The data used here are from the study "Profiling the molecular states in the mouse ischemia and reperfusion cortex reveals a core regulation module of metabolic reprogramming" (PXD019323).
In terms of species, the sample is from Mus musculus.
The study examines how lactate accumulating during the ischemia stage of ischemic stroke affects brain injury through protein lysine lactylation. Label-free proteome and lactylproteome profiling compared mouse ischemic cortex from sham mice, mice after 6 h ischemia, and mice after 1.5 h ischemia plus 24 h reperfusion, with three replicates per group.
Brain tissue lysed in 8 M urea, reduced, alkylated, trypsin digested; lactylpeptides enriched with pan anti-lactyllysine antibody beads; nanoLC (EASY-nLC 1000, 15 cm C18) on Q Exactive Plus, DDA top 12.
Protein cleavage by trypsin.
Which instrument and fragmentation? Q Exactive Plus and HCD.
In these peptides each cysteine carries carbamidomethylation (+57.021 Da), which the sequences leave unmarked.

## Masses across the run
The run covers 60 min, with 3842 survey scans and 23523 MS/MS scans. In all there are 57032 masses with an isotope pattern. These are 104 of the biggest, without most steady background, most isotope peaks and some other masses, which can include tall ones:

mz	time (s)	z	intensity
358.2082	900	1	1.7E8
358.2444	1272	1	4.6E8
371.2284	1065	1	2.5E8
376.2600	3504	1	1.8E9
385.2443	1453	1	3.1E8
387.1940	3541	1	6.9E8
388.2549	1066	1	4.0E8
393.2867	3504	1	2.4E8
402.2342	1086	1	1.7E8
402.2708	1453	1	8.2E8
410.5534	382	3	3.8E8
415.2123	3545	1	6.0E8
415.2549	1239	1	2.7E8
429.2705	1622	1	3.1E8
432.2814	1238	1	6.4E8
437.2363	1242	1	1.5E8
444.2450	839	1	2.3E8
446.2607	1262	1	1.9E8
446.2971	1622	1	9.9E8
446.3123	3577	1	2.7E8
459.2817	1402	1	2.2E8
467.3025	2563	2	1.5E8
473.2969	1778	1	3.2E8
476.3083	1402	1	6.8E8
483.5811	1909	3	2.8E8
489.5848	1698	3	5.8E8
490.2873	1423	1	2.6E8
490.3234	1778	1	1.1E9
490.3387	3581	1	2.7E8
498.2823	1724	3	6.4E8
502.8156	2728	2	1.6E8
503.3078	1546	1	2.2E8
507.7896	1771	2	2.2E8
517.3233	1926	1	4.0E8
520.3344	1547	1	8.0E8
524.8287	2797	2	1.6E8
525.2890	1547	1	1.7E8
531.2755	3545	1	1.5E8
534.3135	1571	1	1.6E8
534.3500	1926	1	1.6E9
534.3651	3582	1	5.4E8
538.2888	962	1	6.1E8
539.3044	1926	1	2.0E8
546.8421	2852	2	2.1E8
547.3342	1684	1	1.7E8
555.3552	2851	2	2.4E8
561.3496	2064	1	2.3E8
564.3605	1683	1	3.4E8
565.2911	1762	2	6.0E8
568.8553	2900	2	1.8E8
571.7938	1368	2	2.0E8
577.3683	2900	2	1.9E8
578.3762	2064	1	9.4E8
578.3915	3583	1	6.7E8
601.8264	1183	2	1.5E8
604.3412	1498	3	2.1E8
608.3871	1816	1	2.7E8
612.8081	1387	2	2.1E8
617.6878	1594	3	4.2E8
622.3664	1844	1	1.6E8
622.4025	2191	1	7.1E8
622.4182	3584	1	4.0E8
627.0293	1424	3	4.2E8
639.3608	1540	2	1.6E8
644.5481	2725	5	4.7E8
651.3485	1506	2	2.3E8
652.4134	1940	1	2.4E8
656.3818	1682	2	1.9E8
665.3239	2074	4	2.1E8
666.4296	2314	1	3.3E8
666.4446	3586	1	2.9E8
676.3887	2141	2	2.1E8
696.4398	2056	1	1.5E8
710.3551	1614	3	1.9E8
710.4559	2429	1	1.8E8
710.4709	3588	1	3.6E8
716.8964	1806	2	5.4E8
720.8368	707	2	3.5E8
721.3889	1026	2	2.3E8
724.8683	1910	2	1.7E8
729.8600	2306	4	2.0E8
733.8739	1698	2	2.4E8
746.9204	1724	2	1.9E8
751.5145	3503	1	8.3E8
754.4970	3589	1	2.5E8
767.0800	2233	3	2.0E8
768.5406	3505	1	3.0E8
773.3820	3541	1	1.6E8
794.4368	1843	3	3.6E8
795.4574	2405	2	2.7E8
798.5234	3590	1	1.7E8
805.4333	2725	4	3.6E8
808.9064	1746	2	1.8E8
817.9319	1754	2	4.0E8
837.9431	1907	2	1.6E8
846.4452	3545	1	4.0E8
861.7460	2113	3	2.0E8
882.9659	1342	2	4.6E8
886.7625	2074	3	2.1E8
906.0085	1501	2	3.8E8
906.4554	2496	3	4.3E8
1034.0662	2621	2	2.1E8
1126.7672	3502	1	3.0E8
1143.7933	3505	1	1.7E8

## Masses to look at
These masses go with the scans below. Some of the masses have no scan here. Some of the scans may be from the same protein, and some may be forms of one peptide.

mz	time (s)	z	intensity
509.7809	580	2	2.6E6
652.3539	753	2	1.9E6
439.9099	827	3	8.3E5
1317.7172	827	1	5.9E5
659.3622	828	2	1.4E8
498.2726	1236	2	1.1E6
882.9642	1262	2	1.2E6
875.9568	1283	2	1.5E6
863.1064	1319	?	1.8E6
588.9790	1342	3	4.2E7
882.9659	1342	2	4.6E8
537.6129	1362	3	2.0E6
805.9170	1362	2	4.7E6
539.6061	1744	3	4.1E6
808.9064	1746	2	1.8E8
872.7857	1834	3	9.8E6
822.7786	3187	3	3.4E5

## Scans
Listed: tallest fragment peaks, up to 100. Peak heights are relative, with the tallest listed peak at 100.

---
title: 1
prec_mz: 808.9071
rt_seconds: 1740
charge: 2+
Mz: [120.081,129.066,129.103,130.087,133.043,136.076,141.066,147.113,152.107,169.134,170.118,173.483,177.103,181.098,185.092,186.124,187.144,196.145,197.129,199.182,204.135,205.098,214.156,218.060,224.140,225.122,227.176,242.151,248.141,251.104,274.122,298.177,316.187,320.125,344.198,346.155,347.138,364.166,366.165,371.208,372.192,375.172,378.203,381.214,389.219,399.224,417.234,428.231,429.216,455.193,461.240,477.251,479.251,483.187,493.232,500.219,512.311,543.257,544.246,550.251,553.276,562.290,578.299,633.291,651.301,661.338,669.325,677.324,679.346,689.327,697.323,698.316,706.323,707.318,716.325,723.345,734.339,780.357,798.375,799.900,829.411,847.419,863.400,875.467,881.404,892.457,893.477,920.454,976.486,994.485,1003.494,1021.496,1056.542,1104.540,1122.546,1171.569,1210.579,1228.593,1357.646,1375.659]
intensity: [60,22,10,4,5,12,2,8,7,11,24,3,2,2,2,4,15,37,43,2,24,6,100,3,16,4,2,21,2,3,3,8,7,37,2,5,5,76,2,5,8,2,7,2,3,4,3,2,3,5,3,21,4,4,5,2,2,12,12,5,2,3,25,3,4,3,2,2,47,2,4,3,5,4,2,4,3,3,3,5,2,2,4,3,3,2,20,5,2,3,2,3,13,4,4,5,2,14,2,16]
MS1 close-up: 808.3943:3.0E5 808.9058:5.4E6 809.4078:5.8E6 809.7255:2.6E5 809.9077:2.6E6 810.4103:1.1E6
Best candidate: QIFGDYK[hydroxyisobutyryl]TTICGK, probability 0.90
Interpreted peaks: {"F immonium": 120.081, "y1-H2O": 129.103, "y1-NH3": 130.087, "C(cam) immonium": 133.043, "Y immonium": 136.076, "y1": 147.113, "internal-FG-CO": 177.103, "y2-H2O": 186.124, "y2": 204.135, "internal-FG": 205.098, "a2": 214.156, "internal-CG": 218.060, "b2-H2O": 224.140, "b2-NH3": 225.122, "b2": 242.151, "internal-IC": 274.122, "internal-K[hydroxyisobutyryl]T-H2O": 298.177, "internal-K[hydroxyisobutyryl]T": 316.187, "internal-FGD": 320.125, "y3-H2O": 346.155, "y3-NH3": 347.138, "y3": 364.166, "b3-H2O": 371.208, "b3-NH3": 372.192, "internal-TIC": 375.172, "internal-YK[hydroxyisobutyryl]": 378.203, "b3": 389.219, "internal-K[hydroxyisobutyryl]TT-H2O": 399.224, "internal-K[hydroxyisobutyryl]TT": 417.234, "b4-H2O": 428.231, "b4-NH3": 429.216, "internal-YK[hydroxyisobutyryl]T-H2O": 461.240, "y4": 477.251, "internal-YK[hydroxyisobutyryl]T": 479.251, "internal-FGDY": 483.187, "internal-DYK[hydroxyisobutyryl]": 493.232, "b5-H2O": 543.257, "b5-NH3": 544.246, "internal-GDYK[hydroxyisobutyryl]": 550.251, "y5": 578.299, "y6-H2O": 661.338, "y6": 679.346, "b6-H2O": 706.323, "prec-H2O²⁺": 799.900, "y7-H2O": 875.467, "y7": 893.477, "b7-H2O": 920.454, "b8-H2O": 1021.496, "y8": 1056.542, "b9-H2O": 1122.546, "y9": 1171.569, "y10-H2O": 1210.579, "y10": 1228.593, "y11-H2O": 1357.646, "y11": 1375.659}

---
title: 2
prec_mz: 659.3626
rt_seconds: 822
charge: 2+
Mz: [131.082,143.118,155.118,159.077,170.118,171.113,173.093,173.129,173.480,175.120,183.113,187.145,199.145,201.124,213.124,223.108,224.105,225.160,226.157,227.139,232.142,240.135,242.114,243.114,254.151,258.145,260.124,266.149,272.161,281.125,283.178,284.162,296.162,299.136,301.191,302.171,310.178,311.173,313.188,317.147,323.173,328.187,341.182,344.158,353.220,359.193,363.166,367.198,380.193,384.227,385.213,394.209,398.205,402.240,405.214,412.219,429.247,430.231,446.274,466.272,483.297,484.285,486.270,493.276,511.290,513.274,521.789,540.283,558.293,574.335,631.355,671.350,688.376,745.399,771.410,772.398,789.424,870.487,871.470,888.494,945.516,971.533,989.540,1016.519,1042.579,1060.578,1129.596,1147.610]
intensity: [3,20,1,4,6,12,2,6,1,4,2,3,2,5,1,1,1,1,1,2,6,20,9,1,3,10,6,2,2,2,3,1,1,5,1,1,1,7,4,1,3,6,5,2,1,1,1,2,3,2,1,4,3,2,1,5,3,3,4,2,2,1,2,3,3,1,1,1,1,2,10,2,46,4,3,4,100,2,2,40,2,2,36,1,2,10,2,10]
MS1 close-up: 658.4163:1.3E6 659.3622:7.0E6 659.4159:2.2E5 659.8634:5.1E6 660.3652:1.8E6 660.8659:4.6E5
Best candidate: GLSATVTGGQK[hydroxyisobutyryl]GR, probability 0.90
Interpreted peaks: {"internal-SA-CO": 131.082, "a2": 143.118, "internal-SA": 159.077, "b2": 171.113, "internal-AT": 173.093, "internal-LS-CO": 173.129, "y1": 175.120, "internal-LS-H2O": 183.113, "internal-LS": 201.124, "y2": 232.142, "b3-H2O": 240.135, "internal-SAT-H2O": 242.114, "b3": 258.145, "internal-SAT": 260.124, "internal-K[hydroxyisobutyryl]G": 272.161, "internal-TVT-H2O": 284.162, "internal-TVT": 302.171, "b4-H2O": 311.173, "internal-TGGQ": 344.158, "internal-SATV": 359.193, "b5-H2O": 412.219, "y3-NH3": 429.247, "b5": 430.231, "y3": 446.274, "y9-H2O²⁺": 486.270, "b6-H2O": 511.290, "y10-H2O²⁺": 521.789, "y4": 574.335, "y5": 631.355, "y6-NH3": 671.350, "y6": 688.376, "y7-H2O": 771.410, "y7-NH3": 772.398, "y7": 789.424, "y8-H2O": 870.487, "y8-NH3": 871.470, "y8": 888.494, "y9-H2O": 971.533, "y9": 989.540, "y10": 1060.578, "y11-H2O": 1129.596, "y11": 1147.610}

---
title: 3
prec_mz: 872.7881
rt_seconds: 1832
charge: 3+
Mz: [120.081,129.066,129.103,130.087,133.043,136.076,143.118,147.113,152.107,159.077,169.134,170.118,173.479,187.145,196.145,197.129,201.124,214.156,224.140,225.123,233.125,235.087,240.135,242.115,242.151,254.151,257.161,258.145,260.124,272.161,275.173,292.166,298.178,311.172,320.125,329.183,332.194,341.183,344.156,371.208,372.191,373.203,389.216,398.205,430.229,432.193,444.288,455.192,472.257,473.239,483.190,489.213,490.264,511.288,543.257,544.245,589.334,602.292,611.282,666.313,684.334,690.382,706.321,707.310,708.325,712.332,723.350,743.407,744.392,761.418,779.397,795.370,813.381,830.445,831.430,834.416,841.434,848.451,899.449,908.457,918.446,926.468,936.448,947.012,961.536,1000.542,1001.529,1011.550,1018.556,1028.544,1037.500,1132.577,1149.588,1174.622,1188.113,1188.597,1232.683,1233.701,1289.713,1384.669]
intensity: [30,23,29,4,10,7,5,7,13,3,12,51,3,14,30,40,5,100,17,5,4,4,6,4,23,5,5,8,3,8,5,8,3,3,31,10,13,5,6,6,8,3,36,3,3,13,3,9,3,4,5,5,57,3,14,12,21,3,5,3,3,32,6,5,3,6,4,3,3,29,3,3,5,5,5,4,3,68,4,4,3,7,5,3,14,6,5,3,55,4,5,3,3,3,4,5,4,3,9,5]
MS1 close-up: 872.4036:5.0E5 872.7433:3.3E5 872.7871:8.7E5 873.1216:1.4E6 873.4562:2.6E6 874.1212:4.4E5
Against scan 1, this peptide measures about 999.54 Da heavier. The peaks in common include scan 1's b2, b3 and y1.
Best candidate: QIFGDYKTTICGK[hydroxyisobutyryl]GLSATVTGGQK, probability 0.90
Interpreted peaks: {"F immonium": 120.081, "y1-H2O": 129.103, "y1-NH3": 130.087, "C(cam) immonium": 133.043, "Y immonium": 136.076, "y1": 147.113, "internal-SA": 159.077, "internal-LS": 201.124, "a2": 214.156, "b2-H2O": 224.140, "b2-NH3": 225.123, "internal-SAT-H2O": 242.115, "b2": 242.151, "y2-H2O": 257.161, "y2-NH3": 258.145, "internal-SAT": 260.124, "internal-GK[hydroxyisobutyryl]": 272.161, "y2": 275.173, "internal-YK": 292.166, "internal-FGD": 320.125, "internal-GK[hydroxyisobutyryl]G": 329.183, "y3": 332.194, "internal-TGGQ": 344.156, "b3-H2O": 371.208, "b3-NH3": 372.191, "b3": 389.216, "internal-CGK[hydroxyisobutyryl]": 432.193, "y5-H2O": 472.257, "y5-NH3": 473.239, "internal-FGDY": 483.190, "internal-CGK[hydroxyisobutyryl]G": 489.213, "y5": 490.264, "b5-H2O": 543.257, "b5-NH3": 544.245, "y6": 589.334, "y7": 690.382, "b6-H2O": 706.321, "b6-NH3": 707.310, "y8-H2O": 743.407, "y8-NH3": 744.392, "y8": 761.418, "y9-H2O": 830.445, "y9-NH3": 831.430, "b7-H2O": 834.416, "y9": 848.451, "b8-NH3": 936.448, "y18²⁺": 947.012, "y10": 961.536, "y11-H2O": 1000.542, "y11-NH3": 1001.529, "y11": 1018.556, "y19²⁺": 1028.544, "b9-NH3": 1037.500, "b10-H2O": 1149.588, "y22²⁺": 1188.113, "y12": 1232.683, "y13": 1289.713, "b12": 1384.669}

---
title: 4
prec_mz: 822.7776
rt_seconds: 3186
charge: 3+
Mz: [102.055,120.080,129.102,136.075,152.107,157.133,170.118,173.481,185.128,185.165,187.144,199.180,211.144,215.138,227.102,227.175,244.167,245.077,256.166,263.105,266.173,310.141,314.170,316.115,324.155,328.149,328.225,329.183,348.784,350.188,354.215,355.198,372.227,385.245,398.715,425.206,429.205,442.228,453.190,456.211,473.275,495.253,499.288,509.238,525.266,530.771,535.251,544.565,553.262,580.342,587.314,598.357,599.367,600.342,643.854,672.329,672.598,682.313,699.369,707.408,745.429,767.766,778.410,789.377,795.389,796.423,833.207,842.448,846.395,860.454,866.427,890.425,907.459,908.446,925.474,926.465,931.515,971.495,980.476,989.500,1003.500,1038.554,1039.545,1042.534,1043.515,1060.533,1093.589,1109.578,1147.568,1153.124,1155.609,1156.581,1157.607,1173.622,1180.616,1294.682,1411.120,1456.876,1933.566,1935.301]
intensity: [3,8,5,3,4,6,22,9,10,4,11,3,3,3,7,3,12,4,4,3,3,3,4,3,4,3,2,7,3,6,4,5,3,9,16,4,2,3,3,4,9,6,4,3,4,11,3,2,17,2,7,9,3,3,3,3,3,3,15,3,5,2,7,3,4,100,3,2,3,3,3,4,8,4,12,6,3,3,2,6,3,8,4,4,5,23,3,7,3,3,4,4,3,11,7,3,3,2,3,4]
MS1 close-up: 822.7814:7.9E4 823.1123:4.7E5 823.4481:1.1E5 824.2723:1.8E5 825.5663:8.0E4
Best candidate: GLK[hydroxyisobutyryl]NVFDEAILAALEPPETQPK, probability 0.85
Interpreted peaks: {"E immonium": 102.055, "F immonium": 120.080, "y1-H2O": 129.102, "internal-AI-CO": 157.133, "internal-AI": 185.128, "internal-IL-CO": 199.180, "internal-EP": 227.102, "internal-IL": 227.175, "y2": 244.167, "internal-DE": 245.077, "internal-LAA": 256.166, "internal-FD": 263.105, "internal-PET-H2O": 310.141, "internal-EAI": 314.170, "internal-DEA": 316.115, "internal-EPP": 324.155, "internal-PET": 328.149, "internal-LK[hydroxyisobutyryl]": 328.225, "internal-K[hydroxyisobutyryl]N": 329.183, "y6²⁺": 350.188, "y3-H2O": 354.215, "y3-NH3": 355.198, "y3": 372.227, "b3": 385.245, "y7²⁺": 398.715, "internal-PPET": 425.206, "internal-PETQ": 456.211, "y4": 473.275, "b8²⁺": 495.253, "b4": 499.288, "b9²⁺": 530.771, "internal-PPETQ": 553.262, "b5-H2O": 580.342, "b10²⁺": 587.314, "b5": 598.357, "b11²⁺": 643.854, "y6": 699.369, "b6": 745.429, "y7-H2O": 778.410, "y7": 796.423, "b7-H2O": 842.448, "b7": 860.454, "y8-H2O": 907.459, "y8-NH3": 908.446, "y8": 925.474, "y17-NH3²⁺": 926.465, "b8-H2O": 971.495, "b8": 989.500, "y9": 1038.554, "b19-NH3²⁺": 1039.545, "b9-H2O": 1042.534, "b9-NH3": 1043.515, "b9": 1060.533, "y10": 1109.578, "b10-H2O": 1155.609, "b10-NH3": 1156.581, "b10": 1173.622, "y11": 1180.616}

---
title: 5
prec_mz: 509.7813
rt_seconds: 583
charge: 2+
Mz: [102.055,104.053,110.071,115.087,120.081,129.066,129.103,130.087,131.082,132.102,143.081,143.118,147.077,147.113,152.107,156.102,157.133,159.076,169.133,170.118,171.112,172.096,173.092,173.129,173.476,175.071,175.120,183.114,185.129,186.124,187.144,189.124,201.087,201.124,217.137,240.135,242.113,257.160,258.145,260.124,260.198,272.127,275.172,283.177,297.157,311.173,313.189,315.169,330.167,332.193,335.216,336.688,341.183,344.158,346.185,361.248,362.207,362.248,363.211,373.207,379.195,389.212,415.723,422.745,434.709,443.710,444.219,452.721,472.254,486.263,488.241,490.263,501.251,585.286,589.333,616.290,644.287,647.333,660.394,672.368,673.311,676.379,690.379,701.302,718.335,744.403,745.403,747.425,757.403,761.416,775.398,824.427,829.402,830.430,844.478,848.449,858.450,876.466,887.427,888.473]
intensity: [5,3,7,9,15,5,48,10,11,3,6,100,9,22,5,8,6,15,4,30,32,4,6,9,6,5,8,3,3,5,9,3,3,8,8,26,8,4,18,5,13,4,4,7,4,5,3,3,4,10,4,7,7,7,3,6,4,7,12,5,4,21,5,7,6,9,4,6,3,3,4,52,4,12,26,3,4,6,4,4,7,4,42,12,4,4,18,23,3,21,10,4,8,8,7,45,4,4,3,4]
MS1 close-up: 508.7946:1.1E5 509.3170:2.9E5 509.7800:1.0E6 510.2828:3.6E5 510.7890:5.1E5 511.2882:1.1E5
Against scan 2, the neutral mass is about 299.16 Da lighter. The peaks in common include that scan's b2 and b3. Moved by the same mass: that scan's y3 to 147.113 (y1 here), y4 to 275.172 (y2 here), y5 to 332.193 (y3 here), y6 to 389.212 (y4 here), y7 to 490.263 (y5 here).
Best candidate: GLSATVTGGQK, probability 0.99
Interpreted peaks: {"y1-H2O": 129.103, "y1-NH3": 130.087, "internal-SA-CO": 131.082, "a2": 143.118, "y1": 147.113, "internal-SA": 159.076, "b2": 171.112, "internal-AT": 173.092, "internal-LS-CO": 173.129, "internal-LS-H2O": 183.114, "internal-LS": 201.124, "b3-H2O": 240.135, "internal-SAT-H2O": 242.113, "y2-H2O": 257.160, "b3": 258.145, "internal-SAT": 260.124, "y2": 275.172, "b4-H2O": 311.173, "y3-NH3": 315.169, "y3": 332.193, "y7-H2O²⁺": 336.688, "internal-TGGQ": 344.158, "internal-LSAT": 373.207, "y4": 389.212, "y9-H2O²⁺": 415.723, "y5-H2O": 472.254, "y5": 490.263, "y6": 589.333, "y7-H2O": 672.368, "y7": 690.379, "y8": 761.416, "y9-H2O": 830.430, "y9": 848.449}

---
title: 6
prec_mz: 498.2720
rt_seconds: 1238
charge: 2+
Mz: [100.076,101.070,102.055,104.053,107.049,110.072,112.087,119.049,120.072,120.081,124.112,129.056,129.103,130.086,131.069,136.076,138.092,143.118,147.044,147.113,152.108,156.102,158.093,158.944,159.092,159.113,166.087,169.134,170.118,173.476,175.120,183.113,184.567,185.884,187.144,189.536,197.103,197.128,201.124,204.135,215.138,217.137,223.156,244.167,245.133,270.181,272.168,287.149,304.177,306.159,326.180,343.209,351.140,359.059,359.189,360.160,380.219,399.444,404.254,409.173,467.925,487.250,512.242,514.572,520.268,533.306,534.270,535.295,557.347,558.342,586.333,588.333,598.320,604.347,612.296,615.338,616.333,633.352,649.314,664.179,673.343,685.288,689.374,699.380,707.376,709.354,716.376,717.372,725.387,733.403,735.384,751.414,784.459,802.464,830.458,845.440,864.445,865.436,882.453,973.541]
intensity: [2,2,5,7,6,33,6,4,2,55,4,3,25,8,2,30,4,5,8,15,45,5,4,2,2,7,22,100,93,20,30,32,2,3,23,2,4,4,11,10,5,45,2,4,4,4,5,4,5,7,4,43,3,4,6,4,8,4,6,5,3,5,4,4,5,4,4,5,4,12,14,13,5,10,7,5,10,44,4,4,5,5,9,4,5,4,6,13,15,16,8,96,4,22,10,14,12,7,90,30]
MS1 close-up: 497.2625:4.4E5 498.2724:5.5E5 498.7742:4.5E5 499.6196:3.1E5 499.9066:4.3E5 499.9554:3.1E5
Best candidate: LMGRGTK[hydroxyisobutyryl]F, probability 0.90
Interpreted peaks: {"M immonium": 104.053, "R-NH3 immonium": 112.087, "F immonium": 120.081, "y1": 166.087, "a2": 217.137, "b2": 245.133, "y2": 380.219, "b6-H2O": 598.320, "y6-H2O": 733.403, "y6": 751.414, "a7": 802.464, "b7": 830.458, "y7-H2O": 864.445, "y7": 882.453}

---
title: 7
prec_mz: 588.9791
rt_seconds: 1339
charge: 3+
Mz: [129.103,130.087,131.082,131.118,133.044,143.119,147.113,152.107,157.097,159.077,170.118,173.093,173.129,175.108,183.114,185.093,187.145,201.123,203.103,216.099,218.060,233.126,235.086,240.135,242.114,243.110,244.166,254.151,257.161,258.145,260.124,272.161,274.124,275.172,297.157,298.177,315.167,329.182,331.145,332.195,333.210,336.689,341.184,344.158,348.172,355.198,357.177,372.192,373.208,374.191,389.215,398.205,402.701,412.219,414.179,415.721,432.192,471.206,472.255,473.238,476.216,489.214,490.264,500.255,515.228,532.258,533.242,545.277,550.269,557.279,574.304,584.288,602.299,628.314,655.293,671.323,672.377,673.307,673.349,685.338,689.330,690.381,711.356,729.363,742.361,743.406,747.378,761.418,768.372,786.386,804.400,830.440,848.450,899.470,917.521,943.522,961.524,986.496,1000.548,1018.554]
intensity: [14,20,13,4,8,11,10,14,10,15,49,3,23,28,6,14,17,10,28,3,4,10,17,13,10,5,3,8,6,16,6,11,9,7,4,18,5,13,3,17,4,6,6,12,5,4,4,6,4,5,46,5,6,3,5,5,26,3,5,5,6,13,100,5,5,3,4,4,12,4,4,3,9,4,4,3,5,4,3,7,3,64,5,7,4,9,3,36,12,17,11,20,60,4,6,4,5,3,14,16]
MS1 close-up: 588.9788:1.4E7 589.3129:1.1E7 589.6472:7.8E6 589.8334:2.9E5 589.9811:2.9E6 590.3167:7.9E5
Against scan 3, the neutral mass is about 851.43 Da lighter. Recurring here: scan 3's y1, y2, y3, y5, y7, y8, y9 and y11. Shifted by that mass: scan 3's b12 to 533.242 (b5 here).
Best candidate: TTICGK[hydroxyisobutyryl]GLSATVTGGQK, probability 0.90
Interpreted peaks: {"y1-H2O": 129.103, "y1-NH3": 130.087, "internal-SA-CO": 131.082, "C(cam) immonium": 133.044, "y1": 147.113, "internal-SA": 159.077, "internal-AT": 173.093, "internal-LS-CO": 173.129, "a2": 175.108, "internal-LS-H2O": 183.114, "b2-H2O": 185.093, "internal-LS": 201.123, "b2": 203.103, "internal-TGG": 216.099, "internal-CG": 218.060, "internal-SAT-H2O": 242.114, "internal-GGQ": 243.110, "internal-GK[hydroxyisobutyryl]-CO": 244.166, "y2-H2O": 257.161, "y2-NH3": 258.145, "internal-SAT": 260.124, "internal-GK[hydroxyisobutyryl]": 272.161, "internal-IC": 274.124, "y2": 275.172, "b3-H2O": 298.177, "y3-NH3": 315.167, "internal-GK[hydroxyisobutyryl]G": 329.182, "internal-ICG": 331.145, "y3": 332.195, "y7-H2O²⁺": 336.689, "internal-TGGQ": 344.158, "y4-NH3": 372.192, "internal-LSAT": 373.208, "b6²⁺": 374.191, "y4": 389.215, "b7²⁺": 402.701, "y9-H2O²⁺": 415.721, "internal-CGK[hydroxyisobutyryl]": 432.192, "y5-H2O": 472.255, "y5-NH3": 473.238, "b4": 476.216, "internal-CGK[hydroxyisobutyryl]G": 489.214, "y5": 490.264, "b5-H2O": 515.228, "b5": 533.242, "internal-ICGK[hydroxyisobutyryl]": 545.277, "y7-H2O": 672.377, "y7-NH3": 673.349, "y7": 690.381, "b6-H2O": 729.363, "y8-H2O": 743.406, "b6": 747.378, "y8": 761.418, "b7-H2O": 786.386, "b7": 804.400, "y9-H2O": 830.440, "y9": 848.450, "b8-H2O": 899.470, "y10-H2O": 943.522, "b9-H2O": 986.496, "y11-H2O": 1000.548, "y11": 1018.554}

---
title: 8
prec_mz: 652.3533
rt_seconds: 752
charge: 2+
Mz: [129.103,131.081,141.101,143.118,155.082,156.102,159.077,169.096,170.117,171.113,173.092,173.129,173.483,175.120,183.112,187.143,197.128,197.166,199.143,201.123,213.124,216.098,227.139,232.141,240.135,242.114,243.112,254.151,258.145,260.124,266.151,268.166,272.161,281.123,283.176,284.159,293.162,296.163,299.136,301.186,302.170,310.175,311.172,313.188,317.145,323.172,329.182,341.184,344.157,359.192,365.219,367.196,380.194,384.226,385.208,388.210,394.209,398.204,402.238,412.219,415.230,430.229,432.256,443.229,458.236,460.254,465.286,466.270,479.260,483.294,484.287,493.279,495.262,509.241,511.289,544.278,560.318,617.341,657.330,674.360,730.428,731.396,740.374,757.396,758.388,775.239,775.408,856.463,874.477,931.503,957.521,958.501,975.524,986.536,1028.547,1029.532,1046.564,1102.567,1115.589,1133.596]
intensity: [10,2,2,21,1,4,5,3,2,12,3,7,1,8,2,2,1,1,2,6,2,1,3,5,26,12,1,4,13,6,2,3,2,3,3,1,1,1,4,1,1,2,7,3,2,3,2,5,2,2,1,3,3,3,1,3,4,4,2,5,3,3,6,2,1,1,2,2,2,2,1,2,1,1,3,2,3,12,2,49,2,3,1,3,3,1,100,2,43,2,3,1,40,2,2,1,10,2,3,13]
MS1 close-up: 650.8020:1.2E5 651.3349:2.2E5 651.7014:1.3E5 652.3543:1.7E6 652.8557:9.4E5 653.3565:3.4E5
Against scan 2, this peptide measures about 14.02 Da lighter. The peaks in common include that scan's b2, b3, b5, y1 and y2. Moved by the same mass: scan 2's y3 to 432.256, y4 to 560.318, y5 to 617.341, y6 to 674.360, y7 to 775.408.
Best candidate: GLSATVTGGQK[Lactyl]GR, probability 0.90
Interpreted peaks: {"internal-SA-CO": 131.081, "a2": 143.118, "internal-AT-H2O": 155.082, "internal-SA": 159.077, "b2": 171.113, "internal-AT": 173.092, "internal-LS-CO": 173.129, "y1": 175.120, "internal-LS-H2O": 183.112, "internal-LS": 201.123, "internal-TGG": 216.098, "y2": 232.141, "b3-H2O": 240.135, "internal-SAT-H2O": 242.114, "internal-LSA-H2O": 254.151, "b3": 258.145, "internal-SAT": 260.124, "internal-LSA": 272.161, "internal-TVT-H2O": 284.159, "a4": 301.186, "internal-TVT": 302.170, "b4-H2O": 311.172, "b4": 329.182, "internal-TGGQ": 344.157, "internal-SATV": 359.192, "y7²⁺": 388.210, "a5": 402.238, "b5-H2O": 412.219, "y3-NH3": 415.230, "b5": 430.229, "y3": 432.256, "internal-GGQK[Lactyl]": 443.229, "y9-H2O²⁺": 479.260, "b6-H2O": 511.289, "y4": 560.318, "y5": 617.341, "y6-NH3": 657.330, "y6": 674.360, "y7-H2O": 757.396, "y7-NH3": 758.388, "y7": 775.408, "y8-H2O": 856.463, "y8": 874.477, "y9-H2O": 957.521, "y9-NH3": 958.501, "y9": 975.524, "y10-H2O": 1028.547, "y10-NH3": 1029.532, "y10": 1046.564, "y11-H2O": 1115.589, "y11": 1133.596}

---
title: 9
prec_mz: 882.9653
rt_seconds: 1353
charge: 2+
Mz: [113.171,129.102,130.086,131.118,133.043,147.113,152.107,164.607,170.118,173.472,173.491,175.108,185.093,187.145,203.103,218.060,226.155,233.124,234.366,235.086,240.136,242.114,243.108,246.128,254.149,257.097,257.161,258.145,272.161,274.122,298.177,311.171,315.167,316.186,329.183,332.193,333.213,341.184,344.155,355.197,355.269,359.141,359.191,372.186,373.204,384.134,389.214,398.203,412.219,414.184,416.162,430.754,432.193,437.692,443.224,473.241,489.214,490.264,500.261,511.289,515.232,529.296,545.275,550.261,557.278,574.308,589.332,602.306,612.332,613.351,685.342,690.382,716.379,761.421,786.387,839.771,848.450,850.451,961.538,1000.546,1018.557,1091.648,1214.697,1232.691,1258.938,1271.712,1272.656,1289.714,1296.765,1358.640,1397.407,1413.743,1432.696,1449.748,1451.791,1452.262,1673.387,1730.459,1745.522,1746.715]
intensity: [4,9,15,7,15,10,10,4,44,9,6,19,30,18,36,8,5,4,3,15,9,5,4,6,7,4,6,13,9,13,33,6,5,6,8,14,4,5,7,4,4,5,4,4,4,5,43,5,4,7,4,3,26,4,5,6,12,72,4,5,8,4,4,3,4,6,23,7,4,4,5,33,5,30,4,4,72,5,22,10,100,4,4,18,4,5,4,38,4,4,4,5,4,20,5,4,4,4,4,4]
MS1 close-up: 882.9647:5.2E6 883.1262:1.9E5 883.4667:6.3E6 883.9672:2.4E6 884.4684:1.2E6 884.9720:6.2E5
The same neutral mass as scan 7, in a different charge state and at about the same time. Shared peaks include that scan's y1, y3, y4, y5, y7, y8, y9 and y11.
Best candidate: TTICGK[hydroxyisobutyryl]GLSATVTGGQK, probability 0.90
Interpreted peaks: {"y1-H2O": 129.102, "y1-NH3": 130.086, "C(cam) immonium": 133.043, "y1": 147.113, "a2": 175.108, "b2-H2O": 185.093, "b2": 203.103, "internal-CG": 218.060, "internal-GGQ": 243.108, "internal-IC-CO": 246.128, "y2-H2O": 257.161, "y2-NH3": 258.145, "internal-GK[hydroxyisobutyryl]": 272.161, "internal-IC": 274.122, "b3-H2O": 298.177, "y3-NH3": 315.167, "b3": 316.186, "internal-GK[hydroxyisobutyryl]G": 329.183, "y3": 332.193, "internal-TGGQ": 344.155, "internal-SATV": 359.191, "y4-NH3": 372.186, "y4": 389.214, "internal-CGK[hydroxyisobutyryl]": 432.193, "y5-NH3": 473.241, "internal-CGK[hydroxyisobutyryl]G": 489.214, "y5": 490.264, "b5-H2O": 515.232, "internal-ICGK[hydroxyisobutyryl]": 545.275, "y6": 589.332, "y7": 690.382, "y14-H2O²⁺": 716.379, "y8": 761.421, "b7-H2O": 786.387, "y9": 848.450, "y10": 961.538, "y11-H2O": 1000.546, "y11": 1018.557, "y12": 1232.691, "y13-H2O": 1271.712, "y13": 1289.714, "y14-NH3": 1432.696, "y14": 1449.748}

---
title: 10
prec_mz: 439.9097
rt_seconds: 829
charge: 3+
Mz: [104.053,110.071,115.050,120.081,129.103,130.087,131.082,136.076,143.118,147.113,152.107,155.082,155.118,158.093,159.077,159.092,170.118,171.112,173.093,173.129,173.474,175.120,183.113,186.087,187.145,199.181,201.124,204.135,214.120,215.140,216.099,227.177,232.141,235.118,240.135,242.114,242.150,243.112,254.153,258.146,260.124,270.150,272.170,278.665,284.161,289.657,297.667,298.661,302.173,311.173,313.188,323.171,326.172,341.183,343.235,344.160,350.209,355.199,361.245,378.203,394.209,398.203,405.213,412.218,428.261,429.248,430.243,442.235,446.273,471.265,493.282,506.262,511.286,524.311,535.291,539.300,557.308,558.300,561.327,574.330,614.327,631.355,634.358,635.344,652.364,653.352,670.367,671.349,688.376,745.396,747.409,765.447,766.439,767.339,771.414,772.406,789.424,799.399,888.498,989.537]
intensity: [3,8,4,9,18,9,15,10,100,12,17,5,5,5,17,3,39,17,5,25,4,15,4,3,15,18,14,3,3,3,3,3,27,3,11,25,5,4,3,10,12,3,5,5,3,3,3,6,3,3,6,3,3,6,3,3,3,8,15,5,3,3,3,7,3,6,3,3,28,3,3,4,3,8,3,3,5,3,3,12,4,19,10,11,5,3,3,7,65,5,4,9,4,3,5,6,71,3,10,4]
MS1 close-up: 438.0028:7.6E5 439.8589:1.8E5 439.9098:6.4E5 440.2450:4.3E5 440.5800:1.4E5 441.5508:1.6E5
The same neutral mass as scan 2, in a different charge state and at about the same time. Recurring here: scan 2's y2, y3, y4, y5, y6, y7, y8 and y9.
Best candidate: GLSATVTGGQK[hydroxyisobutyryl]GR, probability 0.90
Interpreted peaks: {"internal-GG": 115.050, "internal-SA-CO": 131.082, "a2": 143.118, "internal-AT-H2O": 155.082, "y1-NH3": 158.093, "internal-SA": 159.077, "b2": 171.112, "internal-AT": 173.093, "internal-LS-CO": 173.129, "y1": 175.120, "internal-LS-H2O": 183.113, "internal-GQ": 186.087, "internal-LS": 201.124, "internal-TGG": 216.099, "y2": 232.141, "b3-H2O": 240.135, "internal-SAT-H2O": 242.114, "internal-GGQ": 243.112, "b3": 258.146, "internal-SAT": 260.124, "internal-TVT-H2O": 284.161, "internal-TVT": 302.173, "b4-H2O": 311.173, "internal-TGGQ": 344.160, "b5-H2O": 412.218, "y3-H2O": 428.261, "y3-NH3": 429.248, "y3": 446.273, "b6-H2O": 511.286, "y4-NH3": 557.308, "y4": 574.330, "y5-NH3": 614.327, "y5": 631.355, "y6-NH3": 671.349, "y6": 688.376, "y7-H2O": 771.414, "y7-NH3": 772.406, "y7": 789.424, "y8": 888.498, "y9": 989.537}

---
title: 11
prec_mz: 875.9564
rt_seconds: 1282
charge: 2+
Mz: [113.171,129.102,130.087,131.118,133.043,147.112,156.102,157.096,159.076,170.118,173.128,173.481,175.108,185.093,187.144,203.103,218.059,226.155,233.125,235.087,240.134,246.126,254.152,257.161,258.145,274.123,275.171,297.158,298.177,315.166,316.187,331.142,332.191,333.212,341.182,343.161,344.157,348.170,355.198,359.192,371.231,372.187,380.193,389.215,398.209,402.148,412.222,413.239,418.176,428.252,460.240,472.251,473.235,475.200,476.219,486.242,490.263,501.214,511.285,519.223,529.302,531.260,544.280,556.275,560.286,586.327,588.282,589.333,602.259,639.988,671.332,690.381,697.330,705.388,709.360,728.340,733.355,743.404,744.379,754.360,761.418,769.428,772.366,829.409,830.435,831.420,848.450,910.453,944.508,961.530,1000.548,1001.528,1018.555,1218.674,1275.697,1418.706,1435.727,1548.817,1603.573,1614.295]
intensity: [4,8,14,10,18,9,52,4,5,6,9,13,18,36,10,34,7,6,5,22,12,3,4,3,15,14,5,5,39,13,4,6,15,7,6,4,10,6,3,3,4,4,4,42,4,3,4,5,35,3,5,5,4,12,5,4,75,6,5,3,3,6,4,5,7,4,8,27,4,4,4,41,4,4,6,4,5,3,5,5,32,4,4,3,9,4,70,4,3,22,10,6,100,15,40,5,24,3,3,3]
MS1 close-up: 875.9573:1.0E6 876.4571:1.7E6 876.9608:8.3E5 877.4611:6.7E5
Compared with scan 7, the neutral mass is about 14.02 Da lighter. Shared peaks include that scan's y2, y3, y4, y5, y7, y8, y9 and y11. Moved by the same mass: scan 7's b6 to 733.355.
Best candidate: TTICGK[Lactyl]GLSATVTGGQK, probability 0.90
Interpreted peaks: {"y1-H2O": 129.102, "y1-NH3": 130.087, "C(cam) immonium": 133.043, "y1": 147.112, "internal-SA": 159.076, "a2": 175.108, "b2-H2O": 185.093, "b2": 203.103, "internal-CG": 218.059, "internal-IC-CO": 246.126, "y2-H2O": 257.161, "y2-NH3": 258.145, "internal-IC": 274.123, "y2": 275.171, "b3-H2O": 298.177, "y3-NH3": 315.166, "b3": 316.187, "internal-ICG": 331.142, "y3": 332.191, "internal-TGGQ": 344.157, "internal-SATV": 359.192, "internal-K[Lactyl]GL": 371.231, "y4-NH3": 372.187, "y4": 389.215, "internal-CGK[Lactyl]": 418.176, "internal-GK[Lactyl]GL": 428.252, "y5-H2O": 472.251, "y5-NH3": 473.235, "internal-CGK[Lactyl]G": 475.200, "b4": 476.219, "y5": 490.263, "internal-ICGK[Lactyl]": 531.260, "y6": 589.333, "y7": 690.381, "y14-H2O²⁺": 709.360, "b6": 733.355, "y8-H2O": 743.404, "y8": 761.418, "b7-H2O": 772.366, "y9-H2O": 830.435, "y9-NH3": 831.420, "y9": 848.450, "y10-NH3": 944.508, "y10": 961.530, "y11-H2O": 1000.548, "y11-NH3": 1001.528, "y11": 1018.555, "y12": 1218.674, "y13": 1275.697, "y14-NH3": 1418.706, "y14": 1435.727, "y15": 1548.817}

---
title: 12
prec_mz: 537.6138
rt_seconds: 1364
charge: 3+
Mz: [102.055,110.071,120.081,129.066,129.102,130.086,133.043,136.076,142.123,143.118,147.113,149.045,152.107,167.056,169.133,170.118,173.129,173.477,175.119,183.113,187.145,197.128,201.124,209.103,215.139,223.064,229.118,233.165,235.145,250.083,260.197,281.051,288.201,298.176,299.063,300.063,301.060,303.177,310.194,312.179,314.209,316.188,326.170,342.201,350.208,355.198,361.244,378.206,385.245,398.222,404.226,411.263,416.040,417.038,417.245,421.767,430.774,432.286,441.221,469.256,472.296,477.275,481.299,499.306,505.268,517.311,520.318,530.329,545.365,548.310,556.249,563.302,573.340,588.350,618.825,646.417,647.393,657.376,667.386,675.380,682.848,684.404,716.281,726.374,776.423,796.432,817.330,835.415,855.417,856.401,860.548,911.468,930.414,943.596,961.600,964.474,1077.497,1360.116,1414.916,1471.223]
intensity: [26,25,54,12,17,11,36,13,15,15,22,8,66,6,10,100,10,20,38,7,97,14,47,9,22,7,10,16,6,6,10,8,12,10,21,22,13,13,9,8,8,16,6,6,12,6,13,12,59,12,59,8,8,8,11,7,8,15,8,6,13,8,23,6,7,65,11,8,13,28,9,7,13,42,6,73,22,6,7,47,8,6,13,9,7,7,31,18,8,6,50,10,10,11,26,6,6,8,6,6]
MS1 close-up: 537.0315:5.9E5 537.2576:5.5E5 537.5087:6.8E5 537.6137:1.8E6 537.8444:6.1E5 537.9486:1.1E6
Best candidate: AVK[hydroxyisobutyryl]YVECSALTQR, probability 0.90
Interpreted peaks: {"E immonium": 102.055, "C(cam) immonium": 133.043, "Y immonium": 136.076, "a2": 143.118, "y1": 175.119, "y2": 303.177, "b3": 385.245, "y3": 404.226, "internal-VK[hydroxyisobutyryl]Y": 477.275, "y4-H2O": 499.306, "y4": 517.311, "a4": 520.318, "b4": 548.310, "y5": 588.350, "y6-H2O": 657.376, "y6": 675.380, "b6": 776.423, "y7": 835.415, "b9-NH3": 1077.497}

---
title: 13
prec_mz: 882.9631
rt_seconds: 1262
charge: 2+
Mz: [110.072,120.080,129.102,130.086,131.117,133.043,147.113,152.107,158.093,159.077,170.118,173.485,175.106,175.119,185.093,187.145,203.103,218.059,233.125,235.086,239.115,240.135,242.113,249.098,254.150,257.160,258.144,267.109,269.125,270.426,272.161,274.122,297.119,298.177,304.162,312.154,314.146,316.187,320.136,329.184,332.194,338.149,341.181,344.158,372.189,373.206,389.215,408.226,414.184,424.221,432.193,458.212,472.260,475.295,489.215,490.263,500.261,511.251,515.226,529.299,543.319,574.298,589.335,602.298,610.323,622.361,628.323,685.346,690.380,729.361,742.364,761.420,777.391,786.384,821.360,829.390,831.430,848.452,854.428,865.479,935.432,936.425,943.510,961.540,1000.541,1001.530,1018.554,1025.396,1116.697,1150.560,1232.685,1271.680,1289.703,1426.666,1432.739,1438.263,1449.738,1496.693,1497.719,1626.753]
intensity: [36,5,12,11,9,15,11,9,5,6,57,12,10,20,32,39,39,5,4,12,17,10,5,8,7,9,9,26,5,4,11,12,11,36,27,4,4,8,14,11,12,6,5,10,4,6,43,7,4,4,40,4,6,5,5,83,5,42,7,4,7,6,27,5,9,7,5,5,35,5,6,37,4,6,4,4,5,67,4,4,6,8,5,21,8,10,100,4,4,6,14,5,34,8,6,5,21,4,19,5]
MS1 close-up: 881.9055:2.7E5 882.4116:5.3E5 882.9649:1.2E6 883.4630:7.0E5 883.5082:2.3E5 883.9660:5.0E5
The same neutral mass as scan 7, at another charge. Shared peaks include that scan's y1, y3, y4, y5, y7, y8, y9 and y11.
Best candidate: TTICGK[hydroxyisobutyryl]GLSATVTGGQK, probability 0.90
Interpreted peaks: {"y1-H2O": 129.102, "y1-NH3": 130.086, "C(cam) immonium": 133.043, "y1": 147.113, "internal-SA": 159.077, "a2": 175.106, "b2-H2O": 185.093, "b2": 203.103, "internal-CG": 218.059, "y2-H2O": 257.160, "y2-NH3": 258.144, "internal-GK[hydroxyisobutyryl]": 272.161, "internal-IC": 274.122, "b3-H2O": 298.177, "b3": 316.187, "internal-GK[hydroxyisobutyryl]G": 329.184, "y3": 332.194, "internal-TGGQ": 344.158, "y4-NH3": 372.189, "internal-LSAT": 373.206, "y4": 389.215, "internal-CGK[hydroxyisobutyryl]": 432.193, "b4-H2O": 458.212, "y5-H2O": 472.260, "internal-CGK[hydroxyisobutyryl]G": 489.215, "y5": 490.263, "b5-H2O": 515.226, "y6": 589.335, "y7": 690.380, "b6-H2O": 729.361, "y8": 761.420, "b7-H2O": 786.384, "y9-NH3": 831.430, "y9": 848.452, "y10-H2O": 943.510, "y10": 961.540, "y11-H2O": 1000.541, "y11-NH3": 1001.530, "y11": 1018.554, "y12": 1232.685, "y13": 1289.703, "y14": 1449.738}

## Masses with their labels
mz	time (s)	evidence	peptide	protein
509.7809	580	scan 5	GLSATVTGGQK	Plp1
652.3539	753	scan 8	GLSATVTGGQK[Lactyl]GR	Plp1
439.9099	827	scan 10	GLSATVTGGQK[hydroxyisobutyryl]GR	Plp1
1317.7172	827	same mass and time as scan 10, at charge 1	GLSATVTGGQK[hydroxyisobutyryl]GR	Plp1
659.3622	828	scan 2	GLSATVTGGQK[hydroxyisobutyryl]GR	Plp1
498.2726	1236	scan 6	LMGRGTK[hydroxyisobutyryl]F	Plp1
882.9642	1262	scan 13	TTICGK[hydroxyisobutyryl]GLSATVTGGQK	Plp1
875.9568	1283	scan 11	TTICGK[Lactyl]GLSATVTGGQK	Plp1
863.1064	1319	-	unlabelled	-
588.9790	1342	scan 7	TTICGK[hydroxyisobutyryl]GLSATVTGGQK	Plp1
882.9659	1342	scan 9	TTICGK[hydroxyisobutyryl]GLSATVTGGQK	Plp1
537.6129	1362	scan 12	AVK[hydroxyisobutyryl]YVECSALTQR	Cdc42
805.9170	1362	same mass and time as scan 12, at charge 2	AVK[hydroxyisobutyryl]YVECSALTQR	Cdc42
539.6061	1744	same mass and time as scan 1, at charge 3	QIFGDYK[hydroxyisobutyryl]TTICGK	Plp1
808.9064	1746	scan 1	QIFGDYK[hydroxyisobutyryl]TTICGK	Plp1
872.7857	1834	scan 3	QIFGDYKTTICGK[hydroxyisobutyryl]GLSATVTGGQK	Plp1
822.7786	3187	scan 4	GLK[hydroxyisobutyryl]NVFDEAILAALEPPETQPK	Cdc42

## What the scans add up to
- Scans 1, 2, 3, 5, 6, 7, 8, 9, 10, 11 and 13: 6 peptides of Myelin proteolipid protein (Plp1, P60202). These scans cover residues 99-124 and 270-277 of its 277 residues.
- Scans 4 and 12: 2 peptides of Isoform 1 of Cell division control protein 42 homolog (Cdc42, P60766-1). These scans cover residues 151-185 of its 191 residues.